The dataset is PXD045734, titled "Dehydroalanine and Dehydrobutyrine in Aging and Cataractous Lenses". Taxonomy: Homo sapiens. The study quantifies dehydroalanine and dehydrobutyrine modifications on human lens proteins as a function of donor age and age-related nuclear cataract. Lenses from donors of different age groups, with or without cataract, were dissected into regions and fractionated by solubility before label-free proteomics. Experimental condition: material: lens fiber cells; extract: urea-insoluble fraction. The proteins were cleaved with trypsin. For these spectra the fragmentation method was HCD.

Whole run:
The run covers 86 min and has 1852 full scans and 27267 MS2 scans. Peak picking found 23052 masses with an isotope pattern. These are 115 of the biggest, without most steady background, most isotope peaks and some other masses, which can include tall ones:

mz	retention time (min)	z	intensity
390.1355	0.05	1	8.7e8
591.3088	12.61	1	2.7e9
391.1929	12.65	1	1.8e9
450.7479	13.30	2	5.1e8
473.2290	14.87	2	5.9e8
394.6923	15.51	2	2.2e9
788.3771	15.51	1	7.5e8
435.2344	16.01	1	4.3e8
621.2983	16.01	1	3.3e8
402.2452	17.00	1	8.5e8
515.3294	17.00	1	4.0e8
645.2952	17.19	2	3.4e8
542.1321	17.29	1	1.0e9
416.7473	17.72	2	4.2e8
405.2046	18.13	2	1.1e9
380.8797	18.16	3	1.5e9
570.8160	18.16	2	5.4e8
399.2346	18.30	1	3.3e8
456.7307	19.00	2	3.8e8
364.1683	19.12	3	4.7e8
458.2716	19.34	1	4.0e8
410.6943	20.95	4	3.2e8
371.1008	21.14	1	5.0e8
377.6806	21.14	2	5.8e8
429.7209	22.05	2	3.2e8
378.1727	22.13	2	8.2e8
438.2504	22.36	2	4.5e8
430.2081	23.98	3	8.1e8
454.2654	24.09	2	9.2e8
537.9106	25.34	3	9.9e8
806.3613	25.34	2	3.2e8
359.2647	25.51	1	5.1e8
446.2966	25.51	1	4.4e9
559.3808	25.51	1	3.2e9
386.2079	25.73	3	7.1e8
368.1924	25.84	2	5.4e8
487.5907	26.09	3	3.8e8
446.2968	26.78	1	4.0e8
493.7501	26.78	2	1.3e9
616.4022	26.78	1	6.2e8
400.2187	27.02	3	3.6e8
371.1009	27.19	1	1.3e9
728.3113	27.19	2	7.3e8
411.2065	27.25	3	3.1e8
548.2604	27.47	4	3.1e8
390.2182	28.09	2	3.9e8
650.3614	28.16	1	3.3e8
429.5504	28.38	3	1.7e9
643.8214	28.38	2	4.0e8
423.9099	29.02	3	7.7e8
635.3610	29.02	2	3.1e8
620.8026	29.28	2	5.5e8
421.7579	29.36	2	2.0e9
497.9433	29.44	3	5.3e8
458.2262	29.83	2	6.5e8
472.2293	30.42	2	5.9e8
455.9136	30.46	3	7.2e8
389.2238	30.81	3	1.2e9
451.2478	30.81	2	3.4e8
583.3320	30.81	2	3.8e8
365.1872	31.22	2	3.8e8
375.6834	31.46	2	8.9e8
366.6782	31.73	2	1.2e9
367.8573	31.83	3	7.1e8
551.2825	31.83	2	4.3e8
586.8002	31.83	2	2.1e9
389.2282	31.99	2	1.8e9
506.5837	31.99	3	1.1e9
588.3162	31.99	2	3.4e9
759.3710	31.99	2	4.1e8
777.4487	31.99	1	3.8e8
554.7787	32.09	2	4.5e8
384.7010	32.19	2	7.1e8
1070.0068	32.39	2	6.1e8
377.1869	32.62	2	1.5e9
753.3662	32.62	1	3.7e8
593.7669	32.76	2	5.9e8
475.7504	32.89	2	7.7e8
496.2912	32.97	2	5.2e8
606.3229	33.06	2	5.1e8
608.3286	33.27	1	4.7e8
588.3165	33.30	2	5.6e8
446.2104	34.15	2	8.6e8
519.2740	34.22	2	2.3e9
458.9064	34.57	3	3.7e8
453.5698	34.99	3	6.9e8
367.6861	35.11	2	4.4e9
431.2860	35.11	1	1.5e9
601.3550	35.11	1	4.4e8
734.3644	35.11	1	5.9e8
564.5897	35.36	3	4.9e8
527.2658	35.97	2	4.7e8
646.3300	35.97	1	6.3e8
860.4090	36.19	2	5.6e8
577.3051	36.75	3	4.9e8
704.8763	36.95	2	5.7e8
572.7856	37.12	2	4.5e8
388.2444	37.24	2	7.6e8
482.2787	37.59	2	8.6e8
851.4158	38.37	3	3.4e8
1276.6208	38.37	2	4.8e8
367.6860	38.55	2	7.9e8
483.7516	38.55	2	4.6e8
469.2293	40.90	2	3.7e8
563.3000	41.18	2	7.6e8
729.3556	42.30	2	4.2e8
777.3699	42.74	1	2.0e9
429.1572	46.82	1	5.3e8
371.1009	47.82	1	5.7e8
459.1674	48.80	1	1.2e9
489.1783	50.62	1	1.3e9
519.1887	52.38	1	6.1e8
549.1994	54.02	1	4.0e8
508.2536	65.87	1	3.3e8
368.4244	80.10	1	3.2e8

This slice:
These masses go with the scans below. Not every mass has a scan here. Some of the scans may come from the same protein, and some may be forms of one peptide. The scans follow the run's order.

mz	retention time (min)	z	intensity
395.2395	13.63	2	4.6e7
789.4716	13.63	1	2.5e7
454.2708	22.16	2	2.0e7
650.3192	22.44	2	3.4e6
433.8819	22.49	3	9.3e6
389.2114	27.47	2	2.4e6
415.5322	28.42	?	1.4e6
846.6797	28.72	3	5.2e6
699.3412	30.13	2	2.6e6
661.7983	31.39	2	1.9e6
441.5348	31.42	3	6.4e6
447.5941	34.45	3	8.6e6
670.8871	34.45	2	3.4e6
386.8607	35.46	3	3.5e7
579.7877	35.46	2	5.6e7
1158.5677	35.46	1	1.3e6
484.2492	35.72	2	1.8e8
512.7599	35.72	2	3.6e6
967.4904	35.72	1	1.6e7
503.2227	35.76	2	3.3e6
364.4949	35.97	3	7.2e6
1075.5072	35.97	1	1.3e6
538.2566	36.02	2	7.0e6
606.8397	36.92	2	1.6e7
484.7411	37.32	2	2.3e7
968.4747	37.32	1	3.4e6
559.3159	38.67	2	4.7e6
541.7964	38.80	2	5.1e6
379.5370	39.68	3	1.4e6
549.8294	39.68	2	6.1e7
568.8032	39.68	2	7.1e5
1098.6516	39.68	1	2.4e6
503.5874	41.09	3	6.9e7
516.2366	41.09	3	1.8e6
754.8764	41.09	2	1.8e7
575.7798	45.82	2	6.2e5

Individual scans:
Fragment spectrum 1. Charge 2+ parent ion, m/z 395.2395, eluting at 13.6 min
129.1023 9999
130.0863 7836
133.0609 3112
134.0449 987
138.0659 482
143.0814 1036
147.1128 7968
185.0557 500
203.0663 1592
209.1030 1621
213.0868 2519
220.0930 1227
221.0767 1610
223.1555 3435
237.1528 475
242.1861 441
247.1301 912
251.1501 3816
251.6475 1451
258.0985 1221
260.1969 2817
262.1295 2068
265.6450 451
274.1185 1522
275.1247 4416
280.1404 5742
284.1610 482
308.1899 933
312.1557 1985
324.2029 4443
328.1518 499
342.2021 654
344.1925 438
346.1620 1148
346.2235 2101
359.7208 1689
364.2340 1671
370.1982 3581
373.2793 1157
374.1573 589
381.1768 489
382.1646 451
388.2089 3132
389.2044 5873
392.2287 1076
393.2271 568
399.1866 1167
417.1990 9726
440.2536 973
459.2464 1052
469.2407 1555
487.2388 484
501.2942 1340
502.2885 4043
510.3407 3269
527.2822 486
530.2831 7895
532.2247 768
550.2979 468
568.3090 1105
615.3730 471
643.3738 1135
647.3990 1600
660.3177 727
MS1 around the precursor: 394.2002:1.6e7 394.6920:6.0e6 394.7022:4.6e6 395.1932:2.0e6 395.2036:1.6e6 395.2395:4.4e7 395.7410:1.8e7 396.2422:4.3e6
Sequence: AAHHIIK, 0.99
Protein: Lactase-like protein (LCTL, Q6UWM7)
Identified fragments: [(129.1023, "y1-18"), (130.0863, "y1-17"), (143.0814, "b2"), (147.1128, "y1"), (209.1030, "b4(2+)"), (223.1555, "int(HI-28)"), (242.1861, "y2-18"), (247.1301, "int(HH-28)"), (251.1501, "int(HI)"), (260.1969, "y2"), (262.1295, "b3-18"), (265.6450, "b5(2+)"), (275.1247, "int(HH)"), (280.1404, "b3"), (324.2029, "y5(2+)"), (346.1620, "int(AHH)"), (359.7208, "y6(2+)"), (364.2340, "int(HII)"), (373.2793, "y3"), (388.2089, "int(HHI)"), (389.2044, "a4"), (399.1866, "b4-18"), (417.1990, "b4"), (459.2464, "int(AHHI)"), (501.2942, "int(HHII)"), (502.2885, "a5"), (510.3407, "y4"), (530.2831, "b5"), (615.3730, "a6"), (643.3738, "b6"), (647.3990, "y5")]

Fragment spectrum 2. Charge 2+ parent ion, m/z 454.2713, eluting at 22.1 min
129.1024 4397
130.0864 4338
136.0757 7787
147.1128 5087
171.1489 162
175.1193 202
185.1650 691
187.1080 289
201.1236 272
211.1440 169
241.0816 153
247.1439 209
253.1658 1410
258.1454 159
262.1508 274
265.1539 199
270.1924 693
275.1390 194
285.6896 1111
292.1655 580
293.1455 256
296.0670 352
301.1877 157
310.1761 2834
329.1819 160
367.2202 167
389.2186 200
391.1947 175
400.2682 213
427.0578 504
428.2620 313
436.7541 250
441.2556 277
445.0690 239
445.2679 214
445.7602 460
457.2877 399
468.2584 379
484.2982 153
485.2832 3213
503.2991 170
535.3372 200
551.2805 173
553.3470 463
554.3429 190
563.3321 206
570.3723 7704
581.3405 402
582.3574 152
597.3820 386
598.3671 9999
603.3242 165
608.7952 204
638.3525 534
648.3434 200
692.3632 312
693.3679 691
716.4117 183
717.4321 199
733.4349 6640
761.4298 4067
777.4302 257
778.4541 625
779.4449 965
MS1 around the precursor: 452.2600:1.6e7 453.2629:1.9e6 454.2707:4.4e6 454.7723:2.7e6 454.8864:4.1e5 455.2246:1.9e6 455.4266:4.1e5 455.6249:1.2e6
Sequence: LRGTGLYK, 0.99
Protein: Lactase-like protein (LCTL, Q6UWM7)
Identified fragments: [(129.1024, "y1-18"), (130.0864, "y1-17"), (136.0757, "Imm-Y"), (147.1128, "y1"), (253.1658, "b2-17"), (270.1924, "b2"), (292.1655, "y2-18"), (310.1761, "y2"), (329.1819, "int(GTGL)"), (389.2186, "y7-17(2+)"), (400.2682, "a4"), (428.2620, "b4"), (445.2679, "parent-18(2+)"), (445.7602, "parent-17(2+)"), (457.2877, "a5"), (468.2584, "b5-17"), (485.2832, "b5"), (570.3723, "a6"), (598.3671, "b6"), (638.3525, "y6"), (733.4349, "a7"), (761.4298, "b7"), (777.4302, "y7-17")]

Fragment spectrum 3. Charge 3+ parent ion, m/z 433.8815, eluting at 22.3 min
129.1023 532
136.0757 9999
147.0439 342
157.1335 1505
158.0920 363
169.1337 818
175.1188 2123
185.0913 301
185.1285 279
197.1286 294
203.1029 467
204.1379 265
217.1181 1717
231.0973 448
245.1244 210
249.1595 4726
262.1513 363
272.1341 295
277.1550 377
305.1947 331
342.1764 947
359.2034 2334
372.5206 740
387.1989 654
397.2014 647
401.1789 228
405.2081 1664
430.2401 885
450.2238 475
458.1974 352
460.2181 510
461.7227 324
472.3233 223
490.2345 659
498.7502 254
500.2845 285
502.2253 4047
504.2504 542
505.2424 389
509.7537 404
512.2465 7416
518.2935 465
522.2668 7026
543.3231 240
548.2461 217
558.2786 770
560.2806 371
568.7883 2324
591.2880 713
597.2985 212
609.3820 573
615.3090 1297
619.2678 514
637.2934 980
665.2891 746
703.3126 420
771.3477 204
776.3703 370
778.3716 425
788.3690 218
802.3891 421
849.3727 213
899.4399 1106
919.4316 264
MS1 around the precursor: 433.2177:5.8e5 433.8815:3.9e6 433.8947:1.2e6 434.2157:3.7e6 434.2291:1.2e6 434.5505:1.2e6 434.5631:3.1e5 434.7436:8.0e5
Sequence: YITERN(deam)YPSR, 0.99
Protein: Lactase-like protein (LCTL, Q6UWM7)
Identified fragments: [(136.0757, "Imm-Y"), (158.0920, "y1-17"), (175.1188, "y1"), (185.0913, "int(PS)"), (203.1029, "int(TE-28)"), (231.0973, "int(TE)"), (245.1244, "y2-17"), (249.1595, "a2"), (262.1513, "y2"), (272.1341, "int(RN(deam))"), (277.1550, "b2"), (342.1764, "y3-17"), (359.2034, "y3"), (387.1989, "int(TER)"), (397.2014, "y6(2+)"), (401.1789, "int(ERN(deam))"), (461.7227, "y7(2+)"), (500.2845, "int(ITER)"), (502.2253, "int(TERN(deam))"), (505.2424, "y4-17"), (512.2465, "y8(2+)"), (522.2668, "y4"), (560.2806, "y9-17(2+)"), (568.7883, "y9(2+)"), (637.2934, "y5"), (776.3703, "y6-17"), (778.3716, "b6")]

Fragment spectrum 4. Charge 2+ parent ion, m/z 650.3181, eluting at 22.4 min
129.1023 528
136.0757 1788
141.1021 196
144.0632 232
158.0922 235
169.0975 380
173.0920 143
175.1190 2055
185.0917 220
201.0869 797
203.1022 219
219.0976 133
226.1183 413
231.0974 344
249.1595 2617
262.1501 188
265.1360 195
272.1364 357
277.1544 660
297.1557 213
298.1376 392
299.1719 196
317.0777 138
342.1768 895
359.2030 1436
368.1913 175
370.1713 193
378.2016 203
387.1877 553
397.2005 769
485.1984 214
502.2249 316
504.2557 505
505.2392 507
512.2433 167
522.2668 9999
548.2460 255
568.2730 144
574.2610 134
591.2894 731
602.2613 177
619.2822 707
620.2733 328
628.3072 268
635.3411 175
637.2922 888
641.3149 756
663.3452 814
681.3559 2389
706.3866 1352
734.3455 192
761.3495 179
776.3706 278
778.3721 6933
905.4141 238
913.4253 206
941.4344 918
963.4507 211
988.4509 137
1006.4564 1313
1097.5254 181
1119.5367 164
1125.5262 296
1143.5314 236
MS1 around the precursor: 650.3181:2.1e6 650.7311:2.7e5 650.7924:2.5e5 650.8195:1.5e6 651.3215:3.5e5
Same neutral mass as scan 3, in a different charge state and at about the same time. The peaks in common include that scan's b6, y1, y2, y3, y4, y5, y6(2+) and y8(2+).
Sequence: YITERN(deam)YPSR, 0.99
Protein: Lactase-like protein (LCTL, Q6UWM7)
Identified fragments: [(136.0757, "Imm-Y"), (158.0922, "y1-17"), (175.1190, "y1"), (185.0917, "int(PS)"), (203.1022, "int(TE-28)"), (231.0974, "int(TE)"), (249.1595, "a2"), (262.1501, "y2"), (272.1364, "int(RN(deam))"), (277.1544, "b2"), (342.1768, "y3-17"), (359.2030, "y3"), (378.2016, "b3"), (397.2005, "y6(2+)"), (502.2249, "int(TERN(deam))"), (504.2557, "y4-18"), (505.2392, "y4-17"), (512.2433, "y8(2+)"), (522.2668, "y4"), (619.2822, "y5-18"), (637.2922, "y5"), (641.3149, "parent-18(2+)"), (663.3452, "b5"), (761.3495, "b6-17"), (776.3706, "y6-17"), (778.3721, "b6"), (905.4141, "y7-17"), (941.4344, "b7"), (1006.4564, "y8-17"), (1097.5254, "a9"), (1119.5367, "y9-17"), (1125.5262, "b9")]

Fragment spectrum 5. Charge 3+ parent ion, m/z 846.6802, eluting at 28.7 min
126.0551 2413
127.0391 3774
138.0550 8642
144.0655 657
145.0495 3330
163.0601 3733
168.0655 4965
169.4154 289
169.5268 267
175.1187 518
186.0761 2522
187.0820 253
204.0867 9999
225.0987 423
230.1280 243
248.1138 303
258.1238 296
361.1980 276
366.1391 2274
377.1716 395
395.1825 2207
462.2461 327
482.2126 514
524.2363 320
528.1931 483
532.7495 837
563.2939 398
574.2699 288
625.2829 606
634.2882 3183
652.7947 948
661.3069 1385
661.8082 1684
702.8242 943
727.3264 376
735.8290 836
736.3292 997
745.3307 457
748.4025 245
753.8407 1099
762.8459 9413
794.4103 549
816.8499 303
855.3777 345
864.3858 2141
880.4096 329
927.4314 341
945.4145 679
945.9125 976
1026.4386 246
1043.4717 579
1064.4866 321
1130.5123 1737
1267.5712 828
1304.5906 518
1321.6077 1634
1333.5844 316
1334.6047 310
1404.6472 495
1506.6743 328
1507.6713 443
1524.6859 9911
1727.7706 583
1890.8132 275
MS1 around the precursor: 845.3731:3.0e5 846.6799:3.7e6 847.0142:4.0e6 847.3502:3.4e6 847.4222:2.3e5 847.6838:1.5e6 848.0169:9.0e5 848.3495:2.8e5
Sequence: AWHSYN(HexNAc2Hex5)TTWR, 0.90
Protein: Lactase-like protein (LCTL, Q6UWM7)
Identified fragments: [(138.0550, "HexNAc fragment"), (144.0655, "HexNAc fragment"), (168.0655, "HexNAc-2H2O"), (175.1187, "y1"), (186.0761, "HexNAc-H2O"), (204.0867, "HexNAc"), (225.0987, "int(HS)"), (230.1280, "a2"), (258.1238, "b2"), (361.1980, "y2"), (366.1391, "HexHexNAc"), (377.1716, "b3-18"), (395.1825, "b3"), (462.2461, "y3"), (482.2126, "b4"), (524.2363, "y8-17(2+)"), (528.1931, "Hex2HexNAc"), (532.7495, "y8(2+)"), (563.2939, "y4"), (661.3069, "Y0(2+)"), (661.8082, "Y0(2+)+i"), (762.8459, "Y1(2+)"), (864.3858, "Y2(2+)"), (927.4314, "y7"), (945.4145, "Y3(2+)"), (945.9125, "Y3(2+)+i"), (1026.4386, "Y4(2+)"), (1064.4866, "y8"), (1321.6077, "Y0"), (1524.6859, "Y1"), (1727.7706, "Y2")]

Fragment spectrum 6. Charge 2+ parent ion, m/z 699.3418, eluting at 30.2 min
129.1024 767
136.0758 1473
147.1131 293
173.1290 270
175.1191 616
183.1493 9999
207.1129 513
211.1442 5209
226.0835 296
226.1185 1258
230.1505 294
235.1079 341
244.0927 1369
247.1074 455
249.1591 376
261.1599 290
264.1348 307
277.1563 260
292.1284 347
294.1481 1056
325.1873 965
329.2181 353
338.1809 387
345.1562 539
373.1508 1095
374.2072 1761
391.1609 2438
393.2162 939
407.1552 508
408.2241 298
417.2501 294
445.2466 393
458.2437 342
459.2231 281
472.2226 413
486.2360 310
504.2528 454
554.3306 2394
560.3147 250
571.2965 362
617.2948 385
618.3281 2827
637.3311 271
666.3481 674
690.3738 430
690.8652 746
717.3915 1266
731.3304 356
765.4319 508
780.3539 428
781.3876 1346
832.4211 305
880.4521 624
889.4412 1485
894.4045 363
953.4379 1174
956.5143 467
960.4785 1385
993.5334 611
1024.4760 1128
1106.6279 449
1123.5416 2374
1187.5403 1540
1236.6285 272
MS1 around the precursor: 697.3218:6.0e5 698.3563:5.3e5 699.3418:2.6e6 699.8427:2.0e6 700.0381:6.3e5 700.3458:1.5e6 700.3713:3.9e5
Sequence: PIYAGDYPQVM(ox)K, 0.99
Protein: Lactase-like protein (LCTL, Q6UWM7)
Identified fragments: [(129.1024, "y1-18"), (136.0758, "Imm-Y"), (147.1131, "y1"), (183.1493, "a2"), (207.1129, "int(YA-28)"), (211.1442, "b2"), (226.1185, "int(PQ)"), (230.1505, "y2-64"), (235.1079, "int(YA)"), (244.0927, "int(AGD)"), (249.1591, "int(IY-28)"), (277.1563, "int(IY)"), (292.1284, "int(YAG)"), (294.1481, "y2"), (325.1873, "int(PQV)"), (329.2181, "y3-64"), (374.2072, "b3"), (393.2162, "y3"), (407.1552, "int(YAGD)"), (417.2501, "a4"), (445.2466, "b4"), (472.2226, "int(PQVM(ox))"), (504.2528, "y4-17"), (554.3306, "y5-64"), (617.2948, "b6"), (618.3281, "y5"), (717.3915, "y6-64"), (780.3539, "b7"), (781.3876, "y6"), (832.4211, "y7-64"), (889.4412, "y8-64"), (953.4379, "y8"), (960.4785, "y9-64"), (1024.4760, "y9"), (1123.5416, "y10-64"), (1187.5403, "y10"), (1236.6285, "y11-64")]

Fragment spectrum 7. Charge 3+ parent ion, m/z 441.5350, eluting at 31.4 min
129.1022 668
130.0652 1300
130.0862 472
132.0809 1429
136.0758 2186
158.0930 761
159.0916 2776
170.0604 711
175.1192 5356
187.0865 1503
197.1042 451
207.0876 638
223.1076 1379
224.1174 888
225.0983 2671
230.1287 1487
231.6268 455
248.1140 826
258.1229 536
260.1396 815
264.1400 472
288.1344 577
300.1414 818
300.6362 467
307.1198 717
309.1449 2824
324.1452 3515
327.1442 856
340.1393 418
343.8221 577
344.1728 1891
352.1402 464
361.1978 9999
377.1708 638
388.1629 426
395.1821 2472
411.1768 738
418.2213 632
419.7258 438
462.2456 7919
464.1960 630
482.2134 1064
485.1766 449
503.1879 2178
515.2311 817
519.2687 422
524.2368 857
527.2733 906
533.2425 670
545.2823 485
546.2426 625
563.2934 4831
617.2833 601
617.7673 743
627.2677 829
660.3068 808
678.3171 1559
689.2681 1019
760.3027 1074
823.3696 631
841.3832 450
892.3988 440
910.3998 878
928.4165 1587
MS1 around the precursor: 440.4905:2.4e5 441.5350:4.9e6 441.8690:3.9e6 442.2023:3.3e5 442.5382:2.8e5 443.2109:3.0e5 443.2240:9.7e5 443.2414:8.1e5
Sequence: AWHSYN(deam)TTWR, 0.99
Protein: Lactase-like protein (LCTL, Q6UWM7)
Identified fragments: [(136.0758, "Imm-Y"), (158.0930, "y1-17"), (159.0916, "Imm-W"), (175.1192, "y1"), (197.1042, "int(HS-28)"), (207.0876, "int(HS-18)"), (225.0983, "int(HS)"), (230.1287, "a2"), (231.6268, "y3(2+)"), (258.1229, "b2"), (260.1396, "int(TW-28)"), (288.1344, "int(TW)"), (324.1452, "int(WH)"), (344.1728, "y2-17"), (361.1978, "y2"), (377.1708, "b3-18"), (388.1629, "int(HSY)"), (395.1821, "b3"), (411.1768, "int(WHS)"), (462.2456, "y3"), (482.2134, "b4"), (503.1879, "int(HSYN(deam))"), (524.2368, "y8-18(2+)"), (533.2425, "y8(2+)"), (545.2823, "y4-18"), (563.2934, "y4"), (617.7673, "y9-17(2+)"), (627.2677, "b5-18"), (660.3068, "y5-18"), (678.3171, "y5"), (760.3027, "b6"), (823.3696, "y6-18"), (841.3832, "y6"), (910.3998, "y7-18"), (928.4165, "y7")]

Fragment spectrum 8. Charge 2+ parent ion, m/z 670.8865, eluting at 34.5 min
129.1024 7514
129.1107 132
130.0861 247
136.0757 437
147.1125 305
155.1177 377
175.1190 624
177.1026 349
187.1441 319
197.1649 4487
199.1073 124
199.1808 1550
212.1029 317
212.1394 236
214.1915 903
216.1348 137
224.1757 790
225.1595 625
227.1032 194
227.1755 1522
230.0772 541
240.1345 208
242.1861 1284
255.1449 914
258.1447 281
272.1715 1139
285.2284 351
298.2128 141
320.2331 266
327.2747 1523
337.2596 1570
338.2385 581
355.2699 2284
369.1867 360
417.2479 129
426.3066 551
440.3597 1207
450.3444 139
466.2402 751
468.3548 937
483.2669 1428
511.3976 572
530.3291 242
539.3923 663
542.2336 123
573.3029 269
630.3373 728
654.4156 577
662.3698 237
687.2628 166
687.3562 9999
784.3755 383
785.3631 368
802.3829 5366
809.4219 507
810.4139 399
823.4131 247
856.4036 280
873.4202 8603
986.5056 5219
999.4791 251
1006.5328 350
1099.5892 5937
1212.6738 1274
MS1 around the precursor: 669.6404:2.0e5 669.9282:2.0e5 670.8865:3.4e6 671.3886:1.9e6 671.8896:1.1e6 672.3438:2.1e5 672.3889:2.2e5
Sequence: KIIIAN(deam)GFPNPR, 0.99
Protein: Lactase-like protein (LCTL, Q6UWM7)
Identified fragments: [(175.1190, "y1"), (199.1808, "int(II-28)"), (212.1029, "int(PN)"), (214.1915, "a2"), (224.1757, "b2-18"), (225.1595, "b2-17"), (227.1755, "int(II)"), (242.1861, "b2"), (255.1449, "y2-17"), (272.1715, "y2"), (298.2128, "int(IIA)"), (327.2747, "a3"), (337.2596, "b3-18"), (355.2699, "b3"), (369.1867, "y3-17"), (440.3597, "a4"), (450.3444, "b4-18"), (466.2402, "y4-17"), (468.3548, "b4"), (483.2669, "y4"), (511.3976, "a5"), (539.3923, "b5"), (630.3373, "y5"), (654.4156, "b6"), (662.3698, "parent-17(2+)"), (687.3562, "y6"), (785.3631, "y7-17"), (802.3829, "y7"), (873.4202, "y8"), (986.5056, "y9"), (1099.5892, "y10"), (1212.6738, "y11")]

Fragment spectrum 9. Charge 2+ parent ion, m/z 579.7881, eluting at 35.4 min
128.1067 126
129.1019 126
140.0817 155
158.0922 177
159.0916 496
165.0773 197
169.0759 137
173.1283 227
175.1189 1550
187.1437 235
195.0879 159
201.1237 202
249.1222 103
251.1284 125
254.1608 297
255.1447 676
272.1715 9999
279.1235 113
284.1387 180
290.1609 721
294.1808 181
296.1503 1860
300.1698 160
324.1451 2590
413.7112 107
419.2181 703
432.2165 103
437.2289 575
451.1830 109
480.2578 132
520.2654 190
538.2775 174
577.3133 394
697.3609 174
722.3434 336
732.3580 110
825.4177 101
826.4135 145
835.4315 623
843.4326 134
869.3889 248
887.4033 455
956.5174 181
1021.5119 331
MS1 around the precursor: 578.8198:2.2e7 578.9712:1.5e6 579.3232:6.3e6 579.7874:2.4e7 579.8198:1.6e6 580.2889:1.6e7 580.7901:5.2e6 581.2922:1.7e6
Sequence: HWITFSDPR, 0.99
Protein: Lactase-like protein (LCTL, Q6UWM7)
Identified fragments: [(158.0922, "y1-17"), (159.0916, "Imm-W"), (175.1189, "y1"), (249.1222, "int(TF)"), (254.1608, "y2-18"), (255.1447, "y2-17"), (272.1715, "y2"), (296.1503, "a2"), (300.1698, "int(WI)"), (324.1451, "b2"), (419.2181, "b3-18"), (437.2289, "b3"), (451.1830, "int(TFSD)"), (520.2654, "b4-18"), (538.2775, "b4"), (722.3434, "y6"), (835.4315, "y7"), (869.3889, "b7-18"), (887.4033, "b7"), (1021.5119, "y8")]

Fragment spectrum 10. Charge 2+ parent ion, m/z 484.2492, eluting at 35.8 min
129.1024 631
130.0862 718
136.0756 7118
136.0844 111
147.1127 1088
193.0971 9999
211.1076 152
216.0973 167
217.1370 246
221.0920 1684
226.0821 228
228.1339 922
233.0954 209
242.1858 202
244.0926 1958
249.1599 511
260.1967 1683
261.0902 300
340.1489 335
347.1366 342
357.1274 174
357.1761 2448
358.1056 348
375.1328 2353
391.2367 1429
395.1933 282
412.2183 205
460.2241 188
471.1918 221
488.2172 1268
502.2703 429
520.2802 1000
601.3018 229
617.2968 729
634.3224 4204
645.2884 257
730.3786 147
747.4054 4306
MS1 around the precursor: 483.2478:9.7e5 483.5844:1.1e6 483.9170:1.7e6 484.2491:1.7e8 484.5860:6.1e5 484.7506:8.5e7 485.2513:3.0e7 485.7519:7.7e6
Sequence: GYINEMLK, 0.99
Protein: Lactase-like protein (LCTL, Q6UWM7)
Identified fragments: [(129.1024, "y1-18"), (130.0862, "y1-17"), (136.0756, "Imm-Y"), (147.1127, "y1"), (193.0971, "a2"), (216.0973, "int(NE-28)"), (221.0920, "b2"), (226.0821, "int(NE-18)"), (228.1339, "int(IN)"), (233.0954, "int(EM-28)"), (242.1858, "y2-18"), (244.0926, "int(NE)"), (260.1967, "y2"), (261.0902, "int(EM)"), (357.1761, "int(INE)"), (375.1328, "int(NEM)"), (391.2367, "y3"), (488.2172, "int(INEM)"), (502.2703, "y4-18"), (520.2802, "y4"), (617.2968, "y5-17"), (634.3224, "y5"), (730.3786, "y6-17"), (747.4054, "y6")]

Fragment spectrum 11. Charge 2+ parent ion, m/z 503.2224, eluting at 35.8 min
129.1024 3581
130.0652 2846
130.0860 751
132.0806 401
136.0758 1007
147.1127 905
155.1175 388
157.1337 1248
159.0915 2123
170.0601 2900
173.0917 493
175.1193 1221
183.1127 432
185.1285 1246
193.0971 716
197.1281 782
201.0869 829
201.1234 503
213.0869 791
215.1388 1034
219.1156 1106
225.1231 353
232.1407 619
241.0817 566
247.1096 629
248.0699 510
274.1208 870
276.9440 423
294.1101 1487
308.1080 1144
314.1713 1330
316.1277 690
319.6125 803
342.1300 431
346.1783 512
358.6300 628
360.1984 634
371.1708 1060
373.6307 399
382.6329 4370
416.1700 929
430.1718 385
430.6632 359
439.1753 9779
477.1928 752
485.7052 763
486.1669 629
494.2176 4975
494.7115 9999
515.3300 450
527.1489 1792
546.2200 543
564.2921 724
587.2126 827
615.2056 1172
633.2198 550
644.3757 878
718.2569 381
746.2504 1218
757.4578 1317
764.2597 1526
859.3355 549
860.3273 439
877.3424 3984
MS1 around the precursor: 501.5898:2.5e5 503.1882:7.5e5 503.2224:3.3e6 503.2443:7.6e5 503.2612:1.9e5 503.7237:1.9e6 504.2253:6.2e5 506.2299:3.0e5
Sequence: unassigned

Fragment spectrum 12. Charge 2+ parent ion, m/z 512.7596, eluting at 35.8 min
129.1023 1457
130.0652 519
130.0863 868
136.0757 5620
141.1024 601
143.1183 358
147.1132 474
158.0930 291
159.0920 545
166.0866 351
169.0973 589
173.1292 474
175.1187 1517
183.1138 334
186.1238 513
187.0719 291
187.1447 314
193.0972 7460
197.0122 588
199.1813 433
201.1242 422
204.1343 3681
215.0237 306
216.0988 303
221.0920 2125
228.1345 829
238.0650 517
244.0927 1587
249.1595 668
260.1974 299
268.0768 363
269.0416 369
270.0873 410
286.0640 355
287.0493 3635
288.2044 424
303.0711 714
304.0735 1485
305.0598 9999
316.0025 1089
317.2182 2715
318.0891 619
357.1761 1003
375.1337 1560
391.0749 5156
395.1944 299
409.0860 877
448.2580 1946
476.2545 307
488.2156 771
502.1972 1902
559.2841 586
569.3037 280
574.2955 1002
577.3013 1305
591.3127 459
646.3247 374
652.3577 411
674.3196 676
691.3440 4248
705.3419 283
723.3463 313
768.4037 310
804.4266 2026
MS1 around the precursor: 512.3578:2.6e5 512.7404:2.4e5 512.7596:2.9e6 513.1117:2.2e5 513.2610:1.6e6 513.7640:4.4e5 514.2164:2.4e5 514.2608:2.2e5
Against scan 10, this peptide measures about 57.02 Da heavier. Shared peaks include scan 10's b2, y1 and y2. Moved by the same mass: scan 10's y3 to 448.2580, y4 to 577.3013, y5 to 691.3440, y6 to 804.4266.
Sequence: GYINEM(cam)LK, 0.60 / GYINEMLK(cam), 0.05
Protein: Lactase-like protein (LCTL, Q6UWM7), if the peptide is right
Identified fragments for the leading candidate: [(129.1023, "y1-18"), (130.0863, "y1-17"), (136.0757, "Imm-Y"), (147.1132, "y1"), (193.0972, "a2"), (221.0920, "b2"), (260.1974, "y2"), (357.1761, "int(INE)"), (448.2580, "y3"), (577.3013, "y4"), (674.3196, "y5-17"), (691.3440, "y5"), (804.4266, "y6")]

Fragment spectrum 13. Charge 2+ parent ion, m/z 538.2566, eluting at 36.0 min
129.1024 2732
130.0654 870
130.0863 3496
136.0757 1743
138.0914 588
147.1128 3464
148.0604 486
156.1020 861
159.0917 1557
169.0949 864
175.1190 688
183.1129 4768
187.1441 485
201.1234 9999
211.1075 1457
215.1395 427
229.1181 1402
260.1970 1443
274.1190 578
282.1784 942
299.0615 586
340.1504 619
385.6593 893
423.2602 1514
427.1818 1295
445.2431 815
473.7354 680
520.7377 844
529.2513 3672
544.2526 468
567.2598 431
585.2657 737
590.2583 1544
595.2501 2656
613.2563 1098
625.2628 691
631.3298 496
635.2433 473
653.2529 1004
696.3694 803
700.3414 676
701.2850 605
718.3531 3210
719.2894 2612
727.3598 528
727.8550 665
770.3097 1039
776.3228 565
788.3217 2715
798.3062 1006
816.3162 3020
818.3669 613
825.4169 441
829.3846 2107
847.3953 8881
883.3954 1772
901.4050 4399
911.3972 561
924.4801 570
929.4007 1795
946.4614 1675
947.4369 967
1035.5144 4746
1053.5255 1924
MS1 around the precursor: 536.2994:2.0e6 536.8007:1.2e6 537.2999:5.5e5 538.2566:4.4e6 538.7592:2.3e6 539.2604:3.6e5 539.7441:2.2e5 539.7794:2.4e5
Sequence: EVESWYLK with a sodium ion in place of a proton (+21.982 Da); the site is not settled, 0.90
Protein: Lactase-like protein (LCTL, Q6UWM7)
Identified fragments: [(129.1024, "y1-18"), (130.0863, "y1-17"), (136.0757, "Imm-Y"), (147.1128, "y1"), (159.0917, "Imm-W"), (201.1234, "a2"), (211.1075, "b2-18"), (229.1181, "b2"), (260.1970, "y2"), (274.1190, "int(SW)"), (423.2602, "y3"), (473.7354, "y7(2+)"), (529.2513, "parent-18(2+)"), (625.2628, "a5"), (635.2433, "b5-18"), (653.2529, "b5"), (696.3694, "y5"), (788.3217, "a6"), (798.3062, "b6-18"), (816.3162, "b6"), (829.3846, "y6-18"), (847.3953, "y6"), (901.4050, "a7"), (911.3972, "b7-18"), (929.4007, "b7"), (946.4614, "y7")]

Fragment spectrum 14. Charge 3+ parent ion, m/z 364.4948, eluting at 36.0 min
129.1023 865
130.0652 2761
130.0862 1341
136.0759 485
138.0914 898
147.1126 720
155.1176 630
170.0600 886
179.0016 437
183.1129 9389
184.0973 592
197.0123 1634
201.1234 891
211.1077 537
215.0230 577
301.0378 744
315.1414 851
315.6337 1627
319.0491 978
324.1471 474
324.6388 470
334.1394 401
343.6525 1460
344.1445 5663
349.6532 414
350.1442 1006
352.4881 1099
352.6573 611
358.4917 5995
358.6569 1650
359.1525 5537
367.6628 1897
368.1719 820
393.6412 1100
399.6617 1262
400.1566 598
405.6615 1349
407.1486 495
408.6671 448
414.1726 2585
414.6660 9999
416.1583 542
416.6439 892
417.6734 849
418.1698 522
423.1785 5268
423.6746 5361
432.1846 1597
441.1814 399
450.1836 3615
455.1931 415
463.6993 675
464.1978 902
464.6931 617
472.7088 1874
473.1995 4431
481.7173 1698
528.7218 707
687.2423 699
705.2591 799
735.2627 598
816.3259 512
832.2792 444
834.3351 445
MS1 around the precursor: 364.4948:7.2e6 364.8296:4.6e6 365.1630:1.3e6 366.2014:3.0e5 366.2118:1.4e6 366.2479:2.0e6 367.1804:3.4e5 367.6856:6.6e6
Sequence: no confident match

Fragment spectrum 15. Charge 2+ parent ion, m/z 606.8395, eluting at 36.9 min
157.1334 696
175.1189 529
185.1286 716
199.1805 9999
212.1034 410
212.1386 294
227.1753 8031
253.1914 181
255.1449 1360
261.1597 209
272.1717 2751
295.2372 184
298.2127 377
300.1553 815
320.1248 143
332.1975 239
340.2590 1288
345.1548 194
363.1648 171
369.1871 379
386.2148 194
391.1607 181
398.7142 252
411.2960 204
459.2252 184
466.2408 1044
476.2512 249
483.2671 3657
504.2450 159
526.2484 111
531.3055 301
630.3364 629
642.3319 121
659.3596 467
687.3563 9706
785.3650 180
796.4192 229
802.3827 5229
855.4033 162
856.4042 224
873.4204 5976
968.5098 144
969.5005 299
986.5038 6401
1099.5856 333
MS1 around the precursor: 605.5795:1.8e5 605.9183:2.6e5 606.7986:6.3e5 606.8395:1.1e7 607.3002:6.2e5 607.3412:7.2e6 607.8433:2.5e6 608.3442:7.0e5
Relative to scan 8, the neutral mass is about 128.09 Da lighter. Recurring here: that scan's y2, y4, y5, y6, y7, y8, y9 and y10. Shifted by that mass: scan 8's b3 to 227.1753 (b2 here), b4 to 340.2590 (b3 here), b5 to 411.2960 (b4 here).
Sequence: IIIAN(deam)GFPNPR, 0.99
Protein: Lactase-like protein (LCTL, Q6UWM7)
Identified fragments: [(157.1334, "int(IA-28)"), (175.1189, "y1"), (185.1286, "int(IA)"), (199.1805, "a2"), (212.1034, "int(PN)"), (227.1753, "b2"), (255.1449, "y2-17"), (272.1717, "y2"), (298.2127, "int(IIA)"), (300.1553, "int(IAN(deam))"), (320.1248, "int(N(deam)GF)"), (340.2590, "b3"), (369.1871, "y3-17"), (386.2148, "y3"), (391.1607, "int(AN(deam)GF)"), (411.2960, "b4"), (466.2408, "y4-17"), (483.2671, "y4"), (630.3364, "y5"), (687.3563, "y6"), (802.3827, "y7"), (873.4204, "y8"), (986.5038, "y9"), (1099.5856, "y10")]

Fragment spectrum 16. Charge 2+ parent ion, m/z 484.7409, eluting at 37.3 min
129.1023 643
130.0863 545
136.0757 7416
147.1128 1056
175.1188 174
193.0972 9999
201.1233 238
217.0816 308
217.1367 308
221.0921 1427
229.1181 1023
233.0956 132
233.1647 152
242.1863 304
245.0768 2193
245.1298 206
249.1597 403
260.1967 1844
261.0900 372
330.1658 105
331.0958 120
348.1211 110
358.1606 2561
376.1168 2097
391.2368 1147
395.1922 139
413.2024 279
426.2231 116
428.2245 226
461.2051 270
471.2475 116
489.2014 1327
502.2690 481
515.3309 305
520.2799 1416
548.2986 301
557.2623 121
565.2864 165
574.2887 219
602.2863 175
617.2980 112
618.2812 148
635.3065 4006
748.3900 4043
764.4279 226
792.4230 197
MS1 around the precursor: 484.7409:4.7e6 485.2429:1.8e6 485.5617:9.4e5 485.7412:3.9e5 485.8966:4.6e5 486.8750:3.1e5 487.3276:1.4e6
Against scan 10, this peptide measures about 0.98 Da heavier. Recurring here: scan 10's b2, y1, y2, y3 and y4. Shifted by that mass: scan 10's y5 to 635.3065, y6 to 748.3900.
Sequence: GYIN(deam)EMLK, 0.99
Protein: Lactase-like protein (LCTL, Q6UWM7)
Identified fragments: [(129.1023, "y1-18"), (130.0863, "y1-17"), (136.0757, "Imm-Y"), (147.1128, "y1"), (193.0972, "a2"), (201.1233, "int(IN(deam)-28)"), (217.0816, "int(N(deam)E-28)"), (217.1367, "int(ML-28)"), (221.0921, "b2"), (229.1181, "int(IN(deam))"), (233.0956, "int(EM-28)"), (242.1863, "y2-18"), (245.0768, "int(N(deam)E)"), (245.1298, "int(ML)"), (260.1967, "y2"), (261.0900, "int(EM)"), (358.1606, "int(IN(deam)E)"), (376.1168, "int(N(deam)EM)"), (391.2368, "y3"), (489.2014, "int(IN(deam)EM)"), (502.2690, "y4-18"), (520.2799, "y4"), (617.2980, "y5-18"), (618.2812, "y5-17"), (635.3065, "y5"), (748.3900, "y6")]

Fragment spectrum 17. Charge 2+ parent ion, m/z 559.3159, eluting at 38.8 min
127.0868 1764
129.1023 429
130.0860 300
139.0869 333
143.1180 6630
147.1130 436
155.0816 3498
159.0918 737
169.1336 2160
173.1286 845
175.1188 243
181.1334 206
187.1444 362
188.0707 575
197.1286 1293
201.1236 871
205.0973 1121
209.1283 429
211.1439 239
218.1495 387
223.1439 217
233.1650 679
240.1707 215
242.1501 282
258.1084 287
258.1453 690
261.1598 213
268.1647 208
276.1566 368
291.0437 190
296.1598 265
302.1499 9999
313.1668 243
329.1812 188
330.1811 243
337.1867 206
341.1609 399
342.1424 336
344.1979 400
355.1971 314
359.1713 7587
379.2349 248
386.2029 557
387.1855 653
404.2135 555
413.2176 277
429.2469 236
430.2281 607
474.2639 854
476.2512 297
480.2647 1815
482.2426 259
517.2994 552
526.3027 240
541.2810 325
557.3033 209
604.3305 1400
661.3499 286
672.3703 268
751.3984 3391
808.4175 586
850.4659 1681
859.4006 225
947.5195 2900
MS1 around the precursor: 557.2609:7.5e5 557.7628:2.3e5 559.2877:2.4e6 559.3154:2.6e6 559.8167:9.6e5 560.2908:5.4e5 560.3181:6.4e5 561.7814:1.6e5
Sequence: unidentified

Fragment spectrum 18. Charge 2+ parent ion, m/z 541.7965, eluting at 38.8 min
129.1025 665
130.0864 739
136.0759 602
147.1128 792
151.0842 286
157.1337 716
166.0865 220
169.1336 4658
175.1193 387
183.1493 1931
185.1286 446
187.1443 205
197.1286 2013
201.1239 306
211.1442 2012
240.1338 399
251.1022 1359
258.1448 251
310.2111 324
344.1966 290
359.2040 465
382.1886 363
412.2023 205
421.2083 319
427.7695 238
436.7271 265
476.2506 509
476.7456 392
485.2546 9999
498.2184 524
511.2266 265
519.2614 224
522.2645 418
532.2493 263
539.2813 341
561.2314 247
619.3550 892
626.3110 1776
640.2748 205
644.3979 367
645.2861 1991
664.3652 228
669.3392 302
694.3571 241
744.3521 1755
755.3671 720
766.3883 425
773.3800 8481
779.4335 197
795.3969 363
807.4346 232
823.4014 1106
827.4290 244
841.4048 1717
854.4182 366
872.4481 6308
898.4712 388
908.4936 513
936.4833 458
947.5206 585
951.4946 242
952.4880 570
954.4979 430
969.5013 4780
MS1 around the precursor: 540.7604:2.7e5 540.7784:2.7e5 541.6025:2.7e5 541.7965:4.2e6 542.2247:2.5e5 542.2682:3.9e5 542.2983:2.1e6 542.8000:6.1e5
Sequence: LPVFSLQEK + a sodium ion in place of a proton (+21.982 Da) (site open), 0.90
Protein: Lactase-like protein (LCTL, Q6UWM7)
Identified fragments: [(129.1025, "y1-18"), (130.0864, "y1-17"), (147.1128, "y1"), (169.1336, "int(PV-28)"), (183.1493, "a2"), (197.1286, "int(PV)"), (201.1239, "int(SL)"), (211.1442, "b2"), (310.2111, "b3"), (344.1966, "int(PVF)"), (436.7271, "y7(2+)"), (476.2506, "y8-18(2+)"), (476.7456, "y8-17(2+)"), (485.2546, "y8(2+)"), (539.2813, "y4"), (626.3110, "y5"), (755.3671, "y6-18"), (773.3800, "y6"), (872.4481, "y7"), (936.4833, "b8"), (951.4946, "y8-18"), (969.5013, "y8")]

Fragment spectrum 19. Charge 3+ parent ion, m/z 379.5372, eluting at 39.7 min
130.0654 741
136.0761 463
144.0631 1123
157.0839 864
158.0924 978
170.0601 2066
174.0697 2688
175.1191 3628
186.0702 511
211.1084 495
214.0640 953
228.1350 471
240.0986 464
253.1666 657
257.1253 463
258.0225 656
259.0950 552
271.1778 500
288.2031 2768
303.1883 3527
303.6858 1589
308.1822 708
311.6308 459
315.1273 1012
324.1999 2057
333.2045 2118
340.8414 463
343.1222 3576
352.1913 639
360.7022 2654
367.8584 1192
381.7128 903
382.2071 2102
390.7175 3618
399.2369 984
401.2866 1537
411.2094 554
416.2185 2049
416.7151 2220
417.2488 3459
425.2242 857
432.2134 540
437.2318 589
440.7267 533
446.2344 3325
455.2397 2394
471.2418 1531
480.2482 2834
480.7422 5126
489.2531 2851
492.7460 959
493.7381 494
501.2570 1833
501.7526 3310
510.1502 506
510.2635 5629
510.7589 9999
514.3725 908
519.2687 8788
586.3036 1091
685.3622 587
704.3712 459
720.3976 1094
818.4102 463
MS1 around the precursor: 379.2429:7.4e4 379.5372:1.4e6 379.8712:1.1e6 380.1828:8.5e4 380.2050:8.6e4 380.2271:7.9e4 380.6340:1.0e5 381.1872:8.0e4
Sequence: VQEDIILLR and a calcium ion in place of two protons (+37.947 Da), position not fixed by the fragments, 0.90
Protein: Lactase-like protein (LCTL, Q6UWM7)
Identified fragments: [(158.0924, "y1-17"), (175.1191, "y1"), (211.1084, "b2-17"), (228.1350, "b2"), (271.1778, "y2-17"), (288.2031, "y2"), (381.7128, "y6-18(2+)"), (382.2071, "y6-17(2+)"), (390.7175, "y6(2+)"), (401.2866, "y3"), (446.2344, "y7-18(2+)"), (455.2397, "y7(2+)"), (510.1502, "b4"), (510.2635, "y8-18(2+)"), (510.7589, "y8-17(2+)"), (514.3725, "y4"), (519.2687, "y8(2+)")]

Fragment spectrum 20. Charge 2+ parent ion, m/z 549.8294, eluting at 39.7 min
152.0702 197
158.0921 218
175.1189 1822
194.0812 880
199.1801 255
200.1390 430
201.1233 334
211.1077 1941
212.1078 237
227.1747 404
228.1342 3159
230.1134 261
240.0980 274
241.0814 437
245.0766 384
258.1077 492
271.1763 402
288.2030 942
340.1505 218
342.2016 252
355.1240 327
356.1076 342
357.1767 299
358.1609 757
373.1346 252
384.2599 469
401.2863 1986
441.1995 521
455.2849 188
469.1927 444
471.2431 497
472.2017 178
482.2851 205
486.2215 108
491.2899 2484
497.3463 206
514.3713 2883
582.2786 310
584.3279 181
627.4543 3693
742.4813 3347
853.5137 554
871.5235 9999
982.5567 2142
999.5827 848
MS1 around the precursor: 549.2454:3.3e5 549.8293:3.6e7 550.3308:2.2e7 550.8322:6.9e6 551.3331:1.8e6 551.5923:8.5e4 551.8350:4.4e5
Relative to scan 19, the neutral mass is about 37.95 Da lighter. Shared peaks include that scan's b2, y1, y2, y3 and y4. Moved by the same mass: that scan's b4 to 472.2017.
Sequence: VQEDIILLR, 0.99
Protein: Lactase-like protein (LCTL, Q6UWM7)
Identified fragments: [(158.0921, "y1-17"), (175.1189, "y1"), (199.1801, "int(II-28)"), (200.1390, "a2"), (211.1077, "b2-17"), (227.1747, "int(II)"), (228.1342, "b2"), (230.1134, "int(QE-28)"), (240.0980, "int(QE-18)"), (245.0766, "int(ED)"), (258.1077, "int(QE)"), (271.1763, "y2-17"), (288.2030, "y2"), (340.1505, "b3-17"), (342.2016, "int(DII)"), (355.1240, "int(QED-18)"), (357.1767, "b3"), (358.1609, "int(EDI)"), (373.1346, "int(QED)"), (384.2599, "y3-17"), (401.2863, "y3"), (455.2849, "int(DIIL)"), (471.2431, "int(EDII)"), (472.2017, "b4"), (486.2215, "int(QEDI)"), (491.2899, "y8-18(2+)"), (497.3463, "y4-17"), (514.3713, "y4"), (627.4543, "y5"), (742.4813, "y6"), (853.5137, "y7-18"), (871.5235, "y7"), (982.5567, "y8-17"), (999.5827, "y8")]

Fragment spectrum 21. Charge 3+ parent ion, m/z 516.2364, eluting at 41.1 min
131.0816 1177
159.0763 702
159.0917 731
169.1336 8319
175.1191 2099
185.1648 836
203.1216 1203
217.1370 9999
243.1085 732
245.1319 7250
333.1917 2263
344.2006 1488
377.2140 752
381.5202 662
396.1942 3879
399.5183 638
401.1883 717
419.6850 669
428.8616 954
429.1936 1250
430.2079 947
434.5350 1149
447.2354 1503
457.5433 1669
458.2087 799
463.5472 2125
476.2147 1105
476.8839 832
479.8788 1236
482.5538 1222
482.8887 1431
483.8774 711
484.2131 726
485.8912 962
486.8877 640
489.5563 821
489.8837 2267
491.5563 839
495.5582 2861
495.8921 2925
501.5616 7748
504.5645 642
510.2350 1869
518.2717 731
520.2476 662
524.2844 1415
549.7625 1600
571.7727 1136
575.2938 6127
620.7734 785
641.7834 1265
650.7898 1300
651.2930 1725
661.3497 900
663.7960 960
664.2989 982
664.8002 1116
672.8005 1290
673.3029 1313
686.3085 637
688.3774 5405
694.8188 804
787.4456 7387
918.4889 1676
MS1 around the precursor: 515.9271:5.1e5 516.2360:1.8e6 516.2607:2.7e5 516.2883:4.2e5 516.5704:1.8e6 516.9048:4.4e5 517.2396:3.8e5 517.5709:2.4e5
Sequence: GTSDFLGLGHFTTR with a calcium ion in place of two protons (+37.947 Da) (unlocalised), 0.40
Protein: Lactase-like protein (LCTL, Q6UWM7), if the peptide is right
Identified fragments: [(131.0816, "a2"), (159.0763, "b2"), (175.1191, "y1"), (377.2140, "y3"), (434.5350, "y11(3+)"), (463.5472, "y12(3+)"), (510.2350, "parent-18(3+)"), (524.2844, "y4"), (661.3497, "y5"), (686.3085, "y12-17(2+)"), (694.8188, "y12(2+)")]

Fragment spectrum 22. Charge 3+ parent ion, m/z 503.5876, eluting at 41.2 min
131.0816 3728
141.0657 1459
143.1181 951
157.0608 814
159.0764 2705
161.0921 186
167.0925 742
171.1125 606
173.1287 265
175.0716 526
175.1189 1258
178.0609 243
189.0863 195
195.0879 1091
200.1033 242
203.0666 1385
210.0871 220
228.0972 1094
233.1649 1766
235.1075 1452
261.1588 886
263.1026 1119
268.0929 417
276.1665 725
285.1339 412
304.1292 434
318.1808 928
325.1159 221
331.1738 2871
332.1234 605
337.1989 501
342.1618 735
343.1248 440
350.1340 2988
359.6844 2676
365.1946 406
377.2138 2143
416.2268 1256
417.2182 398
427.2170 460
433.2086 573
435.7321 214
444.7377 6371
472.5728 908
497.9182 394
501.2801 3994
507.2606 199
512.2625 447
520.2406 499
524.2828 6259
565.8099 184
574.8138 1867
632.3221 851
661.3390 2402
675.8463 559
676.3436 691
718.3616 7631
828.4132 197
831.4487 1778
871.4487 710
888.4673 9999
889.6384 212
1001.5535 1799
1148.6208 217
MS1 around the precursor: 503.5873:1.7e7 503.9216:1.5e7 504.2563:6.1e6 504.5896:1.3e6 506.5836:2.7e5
Sequence: GTSDFLGLGHFTTR, 0.99
Protein: Lactase-like protein (LCTL, Q6UWM7)
Identified fragments: [(131.0816, "a2"), (141.0657, "b2-18"), (143.1181, "int(LG-28)"), (159.0764, "b2"), (161.0921, "int(TS-28)"), (167.0925, "int(GH-28)"), (171.1125, "int(LG)"), (175.0716, "int(SD-28)"), (175.1189, "y1"), (189.0863, "int(TS)"), (195.0879, "int(GH)"), (203.0666, "int(SD)"), (228.0972, "b3-18"), (233.1649, "int(FL-28)"), (235.1075, "int(DF-28)"), (261.1588, "int(FL)"), (263.1026, "int(DF)"), (276.1665, "y2"), (285.1339, "int(HF)"), (318.1808, "int(FLG)"), (331.1738, "y5(2+)"), (332.1234, "int(SDF-18)"), (343.1248, "b4-18"), (350.1340, "int(SDF)"), (359.6844, "y6(2+)"), (365.1946, "int(GLGH)"), (377.2138, "y3"), (416.2268, "y7(2+)"), (433.2086, "int(DFLG)"), (435.7321, "y8-18(2+)"), (444.7377, "y8(2+)"), (501.2801, "y9(2+)"), (507.2606, "y4-17"), (524.2828, "y4"), (565.8099, "y10-18(2+)"), (574.8138, "y10(2+)"), (632.3221, "y11(2+)"), (661.3390, "y5"), (675.8463, "y12(2+)"), (676.3436, "y12(2+)+i"), (718.3616, "y6"), (831.4487, "y7"), (871.4487, "y8-17"), (888.4673, "y8"), (1001.5535, "y9"), (1148.6208, "y10")]

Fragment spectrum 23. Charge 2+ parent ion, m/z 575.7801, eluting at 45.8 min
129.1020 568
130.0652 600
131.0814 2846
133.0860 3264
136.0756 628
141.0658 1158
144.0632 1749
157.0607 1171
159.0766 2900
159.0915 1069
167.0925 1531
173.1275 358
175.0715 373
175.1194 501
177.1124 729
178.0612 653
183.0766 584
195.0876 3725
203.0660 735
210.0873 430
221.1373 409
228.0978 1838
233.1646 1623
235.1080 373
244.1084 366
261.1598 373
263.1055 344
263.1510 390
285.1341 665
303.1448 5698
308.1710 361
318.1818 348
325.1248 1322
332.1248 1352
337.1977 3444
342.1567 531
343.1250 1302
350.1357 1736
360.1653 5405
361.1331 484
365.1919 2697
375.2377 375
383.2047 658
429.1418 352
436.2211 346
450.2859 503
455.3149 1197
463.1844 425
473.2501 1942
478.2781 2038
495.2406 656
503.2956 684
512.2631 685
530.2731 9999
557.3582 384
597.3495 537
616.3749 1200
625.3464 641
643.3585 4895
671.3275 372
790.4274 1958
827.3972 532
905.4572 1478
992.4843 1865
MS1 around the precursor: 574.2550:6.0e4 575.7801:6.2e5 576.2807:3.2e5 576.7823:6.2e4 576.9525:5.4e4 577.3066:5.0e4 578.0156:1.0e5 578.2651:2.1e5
Compared with scan 22, this peptide measures about 358.20 Da lighter. Shared peaks include scan 22's b2. Shifted by that mass: that scan's y5 to 303.1448 (y2 here), y6 to 360.1653 (y3 here), y7 to 473.2501 (y4 here), y8 to 530.2731 (y5 here), y9 to 643.3585 (y6 here).
Sequence: GTSDFLGLGHF, 0.99
Protein: Lactase-like protein (LCTL, Q6UWM7)
Identified fragments: [(131.0814, "a2"), (141.0658, "b2-18"), (159.0766, "b2"), (167.0925, "int(GH-28)"), (175.0715, "int(SD-28)"), (195.0876, "int(GH)"), (203.0660, "int(SD)"), (228.0978, "b3-18"), (233.1646, "int(FL-28)"), (261.1598, "int(FL)"), (285.1341, "y2-18"), (303.1448, "y2"), (308.1710, "int(LGH)"), (318.1818, "int(FLG)"), (332.1248, "int(SDF-18)"), (342.1567, "y3-18"), (343.1250, "b4-18"), (350.1357, "int(SDF)"), (360.1653, "y3"), (361.1331, "b4"), (365.1919, "int(GLGH)"), (473.2501, "y4"), (530.2731, "y5"), (643.3585, "y6"), (790.4274, "y7"), (905.4572, "y8"), (992.4843, "y9")]

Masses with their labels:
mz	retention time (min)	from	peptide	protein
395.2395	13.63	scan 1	AAHHIIK	LCTL
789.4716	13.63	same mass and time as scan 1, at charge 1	AAHHIIK	LCTL
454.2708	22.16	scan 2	LRGTGLYK	LCTL
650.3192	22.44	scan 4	YITERN(deam)YPSR	LCTL
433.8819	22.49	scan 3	YITERN(deam)YPSR	LCTL
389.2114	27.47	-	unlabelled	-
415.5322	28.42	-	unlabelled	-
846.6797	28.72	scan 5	AWHSYN(HexNAc2Hex5)TTWR	LCTL
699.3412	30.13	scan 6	PIYAGDYPQVM(ox)K	LCTL
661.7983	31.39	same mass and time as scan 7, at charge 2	AWHSYN(deam)TTWR	LCTL
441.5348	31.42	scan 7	AWHSYN(deam)TTWR	LCTL
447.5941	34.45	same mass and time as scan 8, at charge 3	KIIIAN(deam)GFPNPR	LCTL
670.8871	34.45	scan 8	KIIIAN(deam)GFPNPR	LCTL
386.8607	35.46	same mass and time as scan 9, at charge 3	HWITFSDPR	LCTL
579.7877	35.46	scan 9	HWITFSDPR	LCTL
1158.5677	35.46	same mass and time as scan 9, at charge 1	HWITFSDPR	LCTL
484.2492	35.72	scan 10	GYINEMLK	LCTL
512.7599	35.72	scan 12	GYINEM(cam)LK (uncertain)	LCTL, if the peptide is right
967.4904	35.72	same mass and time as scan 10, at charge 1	GYINEMLK	LCTL
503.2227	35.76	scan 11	unlabelled	-
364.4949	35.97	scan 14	unlabelled	-
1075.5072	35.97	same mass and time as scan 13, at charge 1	EVESWYLK plus a sodium ion in place of a proton (+21.982 Da), site not determined	LCTL
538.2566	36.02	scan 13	EVESWYLK plus a sodium ion in place of a proton (+21.982 Da), site not determined	LCTL
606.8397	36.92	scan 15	IIIAN(deam)GFPNPR	LCTL
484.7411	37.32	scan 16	GYIN(deam)EMLK	LCTL
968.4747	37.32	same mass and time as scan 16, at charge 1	GYIN(deam)EMLK	LCTL
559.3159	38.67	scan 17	unlabelled	-
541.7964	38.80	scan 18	LPVFSLQEK, carrying a sodium ion in place of a proton (+21.982 Da) at an undetermined site	LCTL
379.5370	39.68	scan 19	VQEDIILLR, carrying a calcium ion in place of two protons (+37.947 Da) at an undetermined site	LCTL
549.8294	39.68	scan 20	VQEDIILLR	LCTL
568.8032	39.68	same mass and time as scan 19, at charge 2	VQEDIILLR and a calcium ion in place of two protons (+37.947 Da), position not fixed by the fragments	LCTL
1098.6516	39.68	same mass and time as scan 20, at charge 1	VQEDIILLR	LCTL
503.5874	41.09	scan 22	GTSDFLGLGHFTTR	LCTL
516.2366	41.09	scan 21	GTSDFLGLGHFTTR and a calcium ion in place of two protons (+37.947 Da), position not fixed by the fragments (only a guess)	LCTL, if the peptide is right
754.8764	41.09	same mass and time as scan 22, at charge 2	GTSDFLGLGHFTTR	LCTL
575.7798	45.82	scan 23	GTSDFLGLGHF	LCTL

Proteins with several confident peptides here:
- Scans 1, 2, 3, 4, 5, 6, 7, 8, 9, 10, 13, 15, 16, 18, 19, 20, 22 and 23: 14 peptides of Lactase-like protein (LCTL, Q6UWM7). These scans cover residues 93-101, 195-203, 221-235, 240-249, 293-304, 321-329, 334-357, 434-441 and 496-515 of its 567 residues. Scans 12 and 21 may belong here too.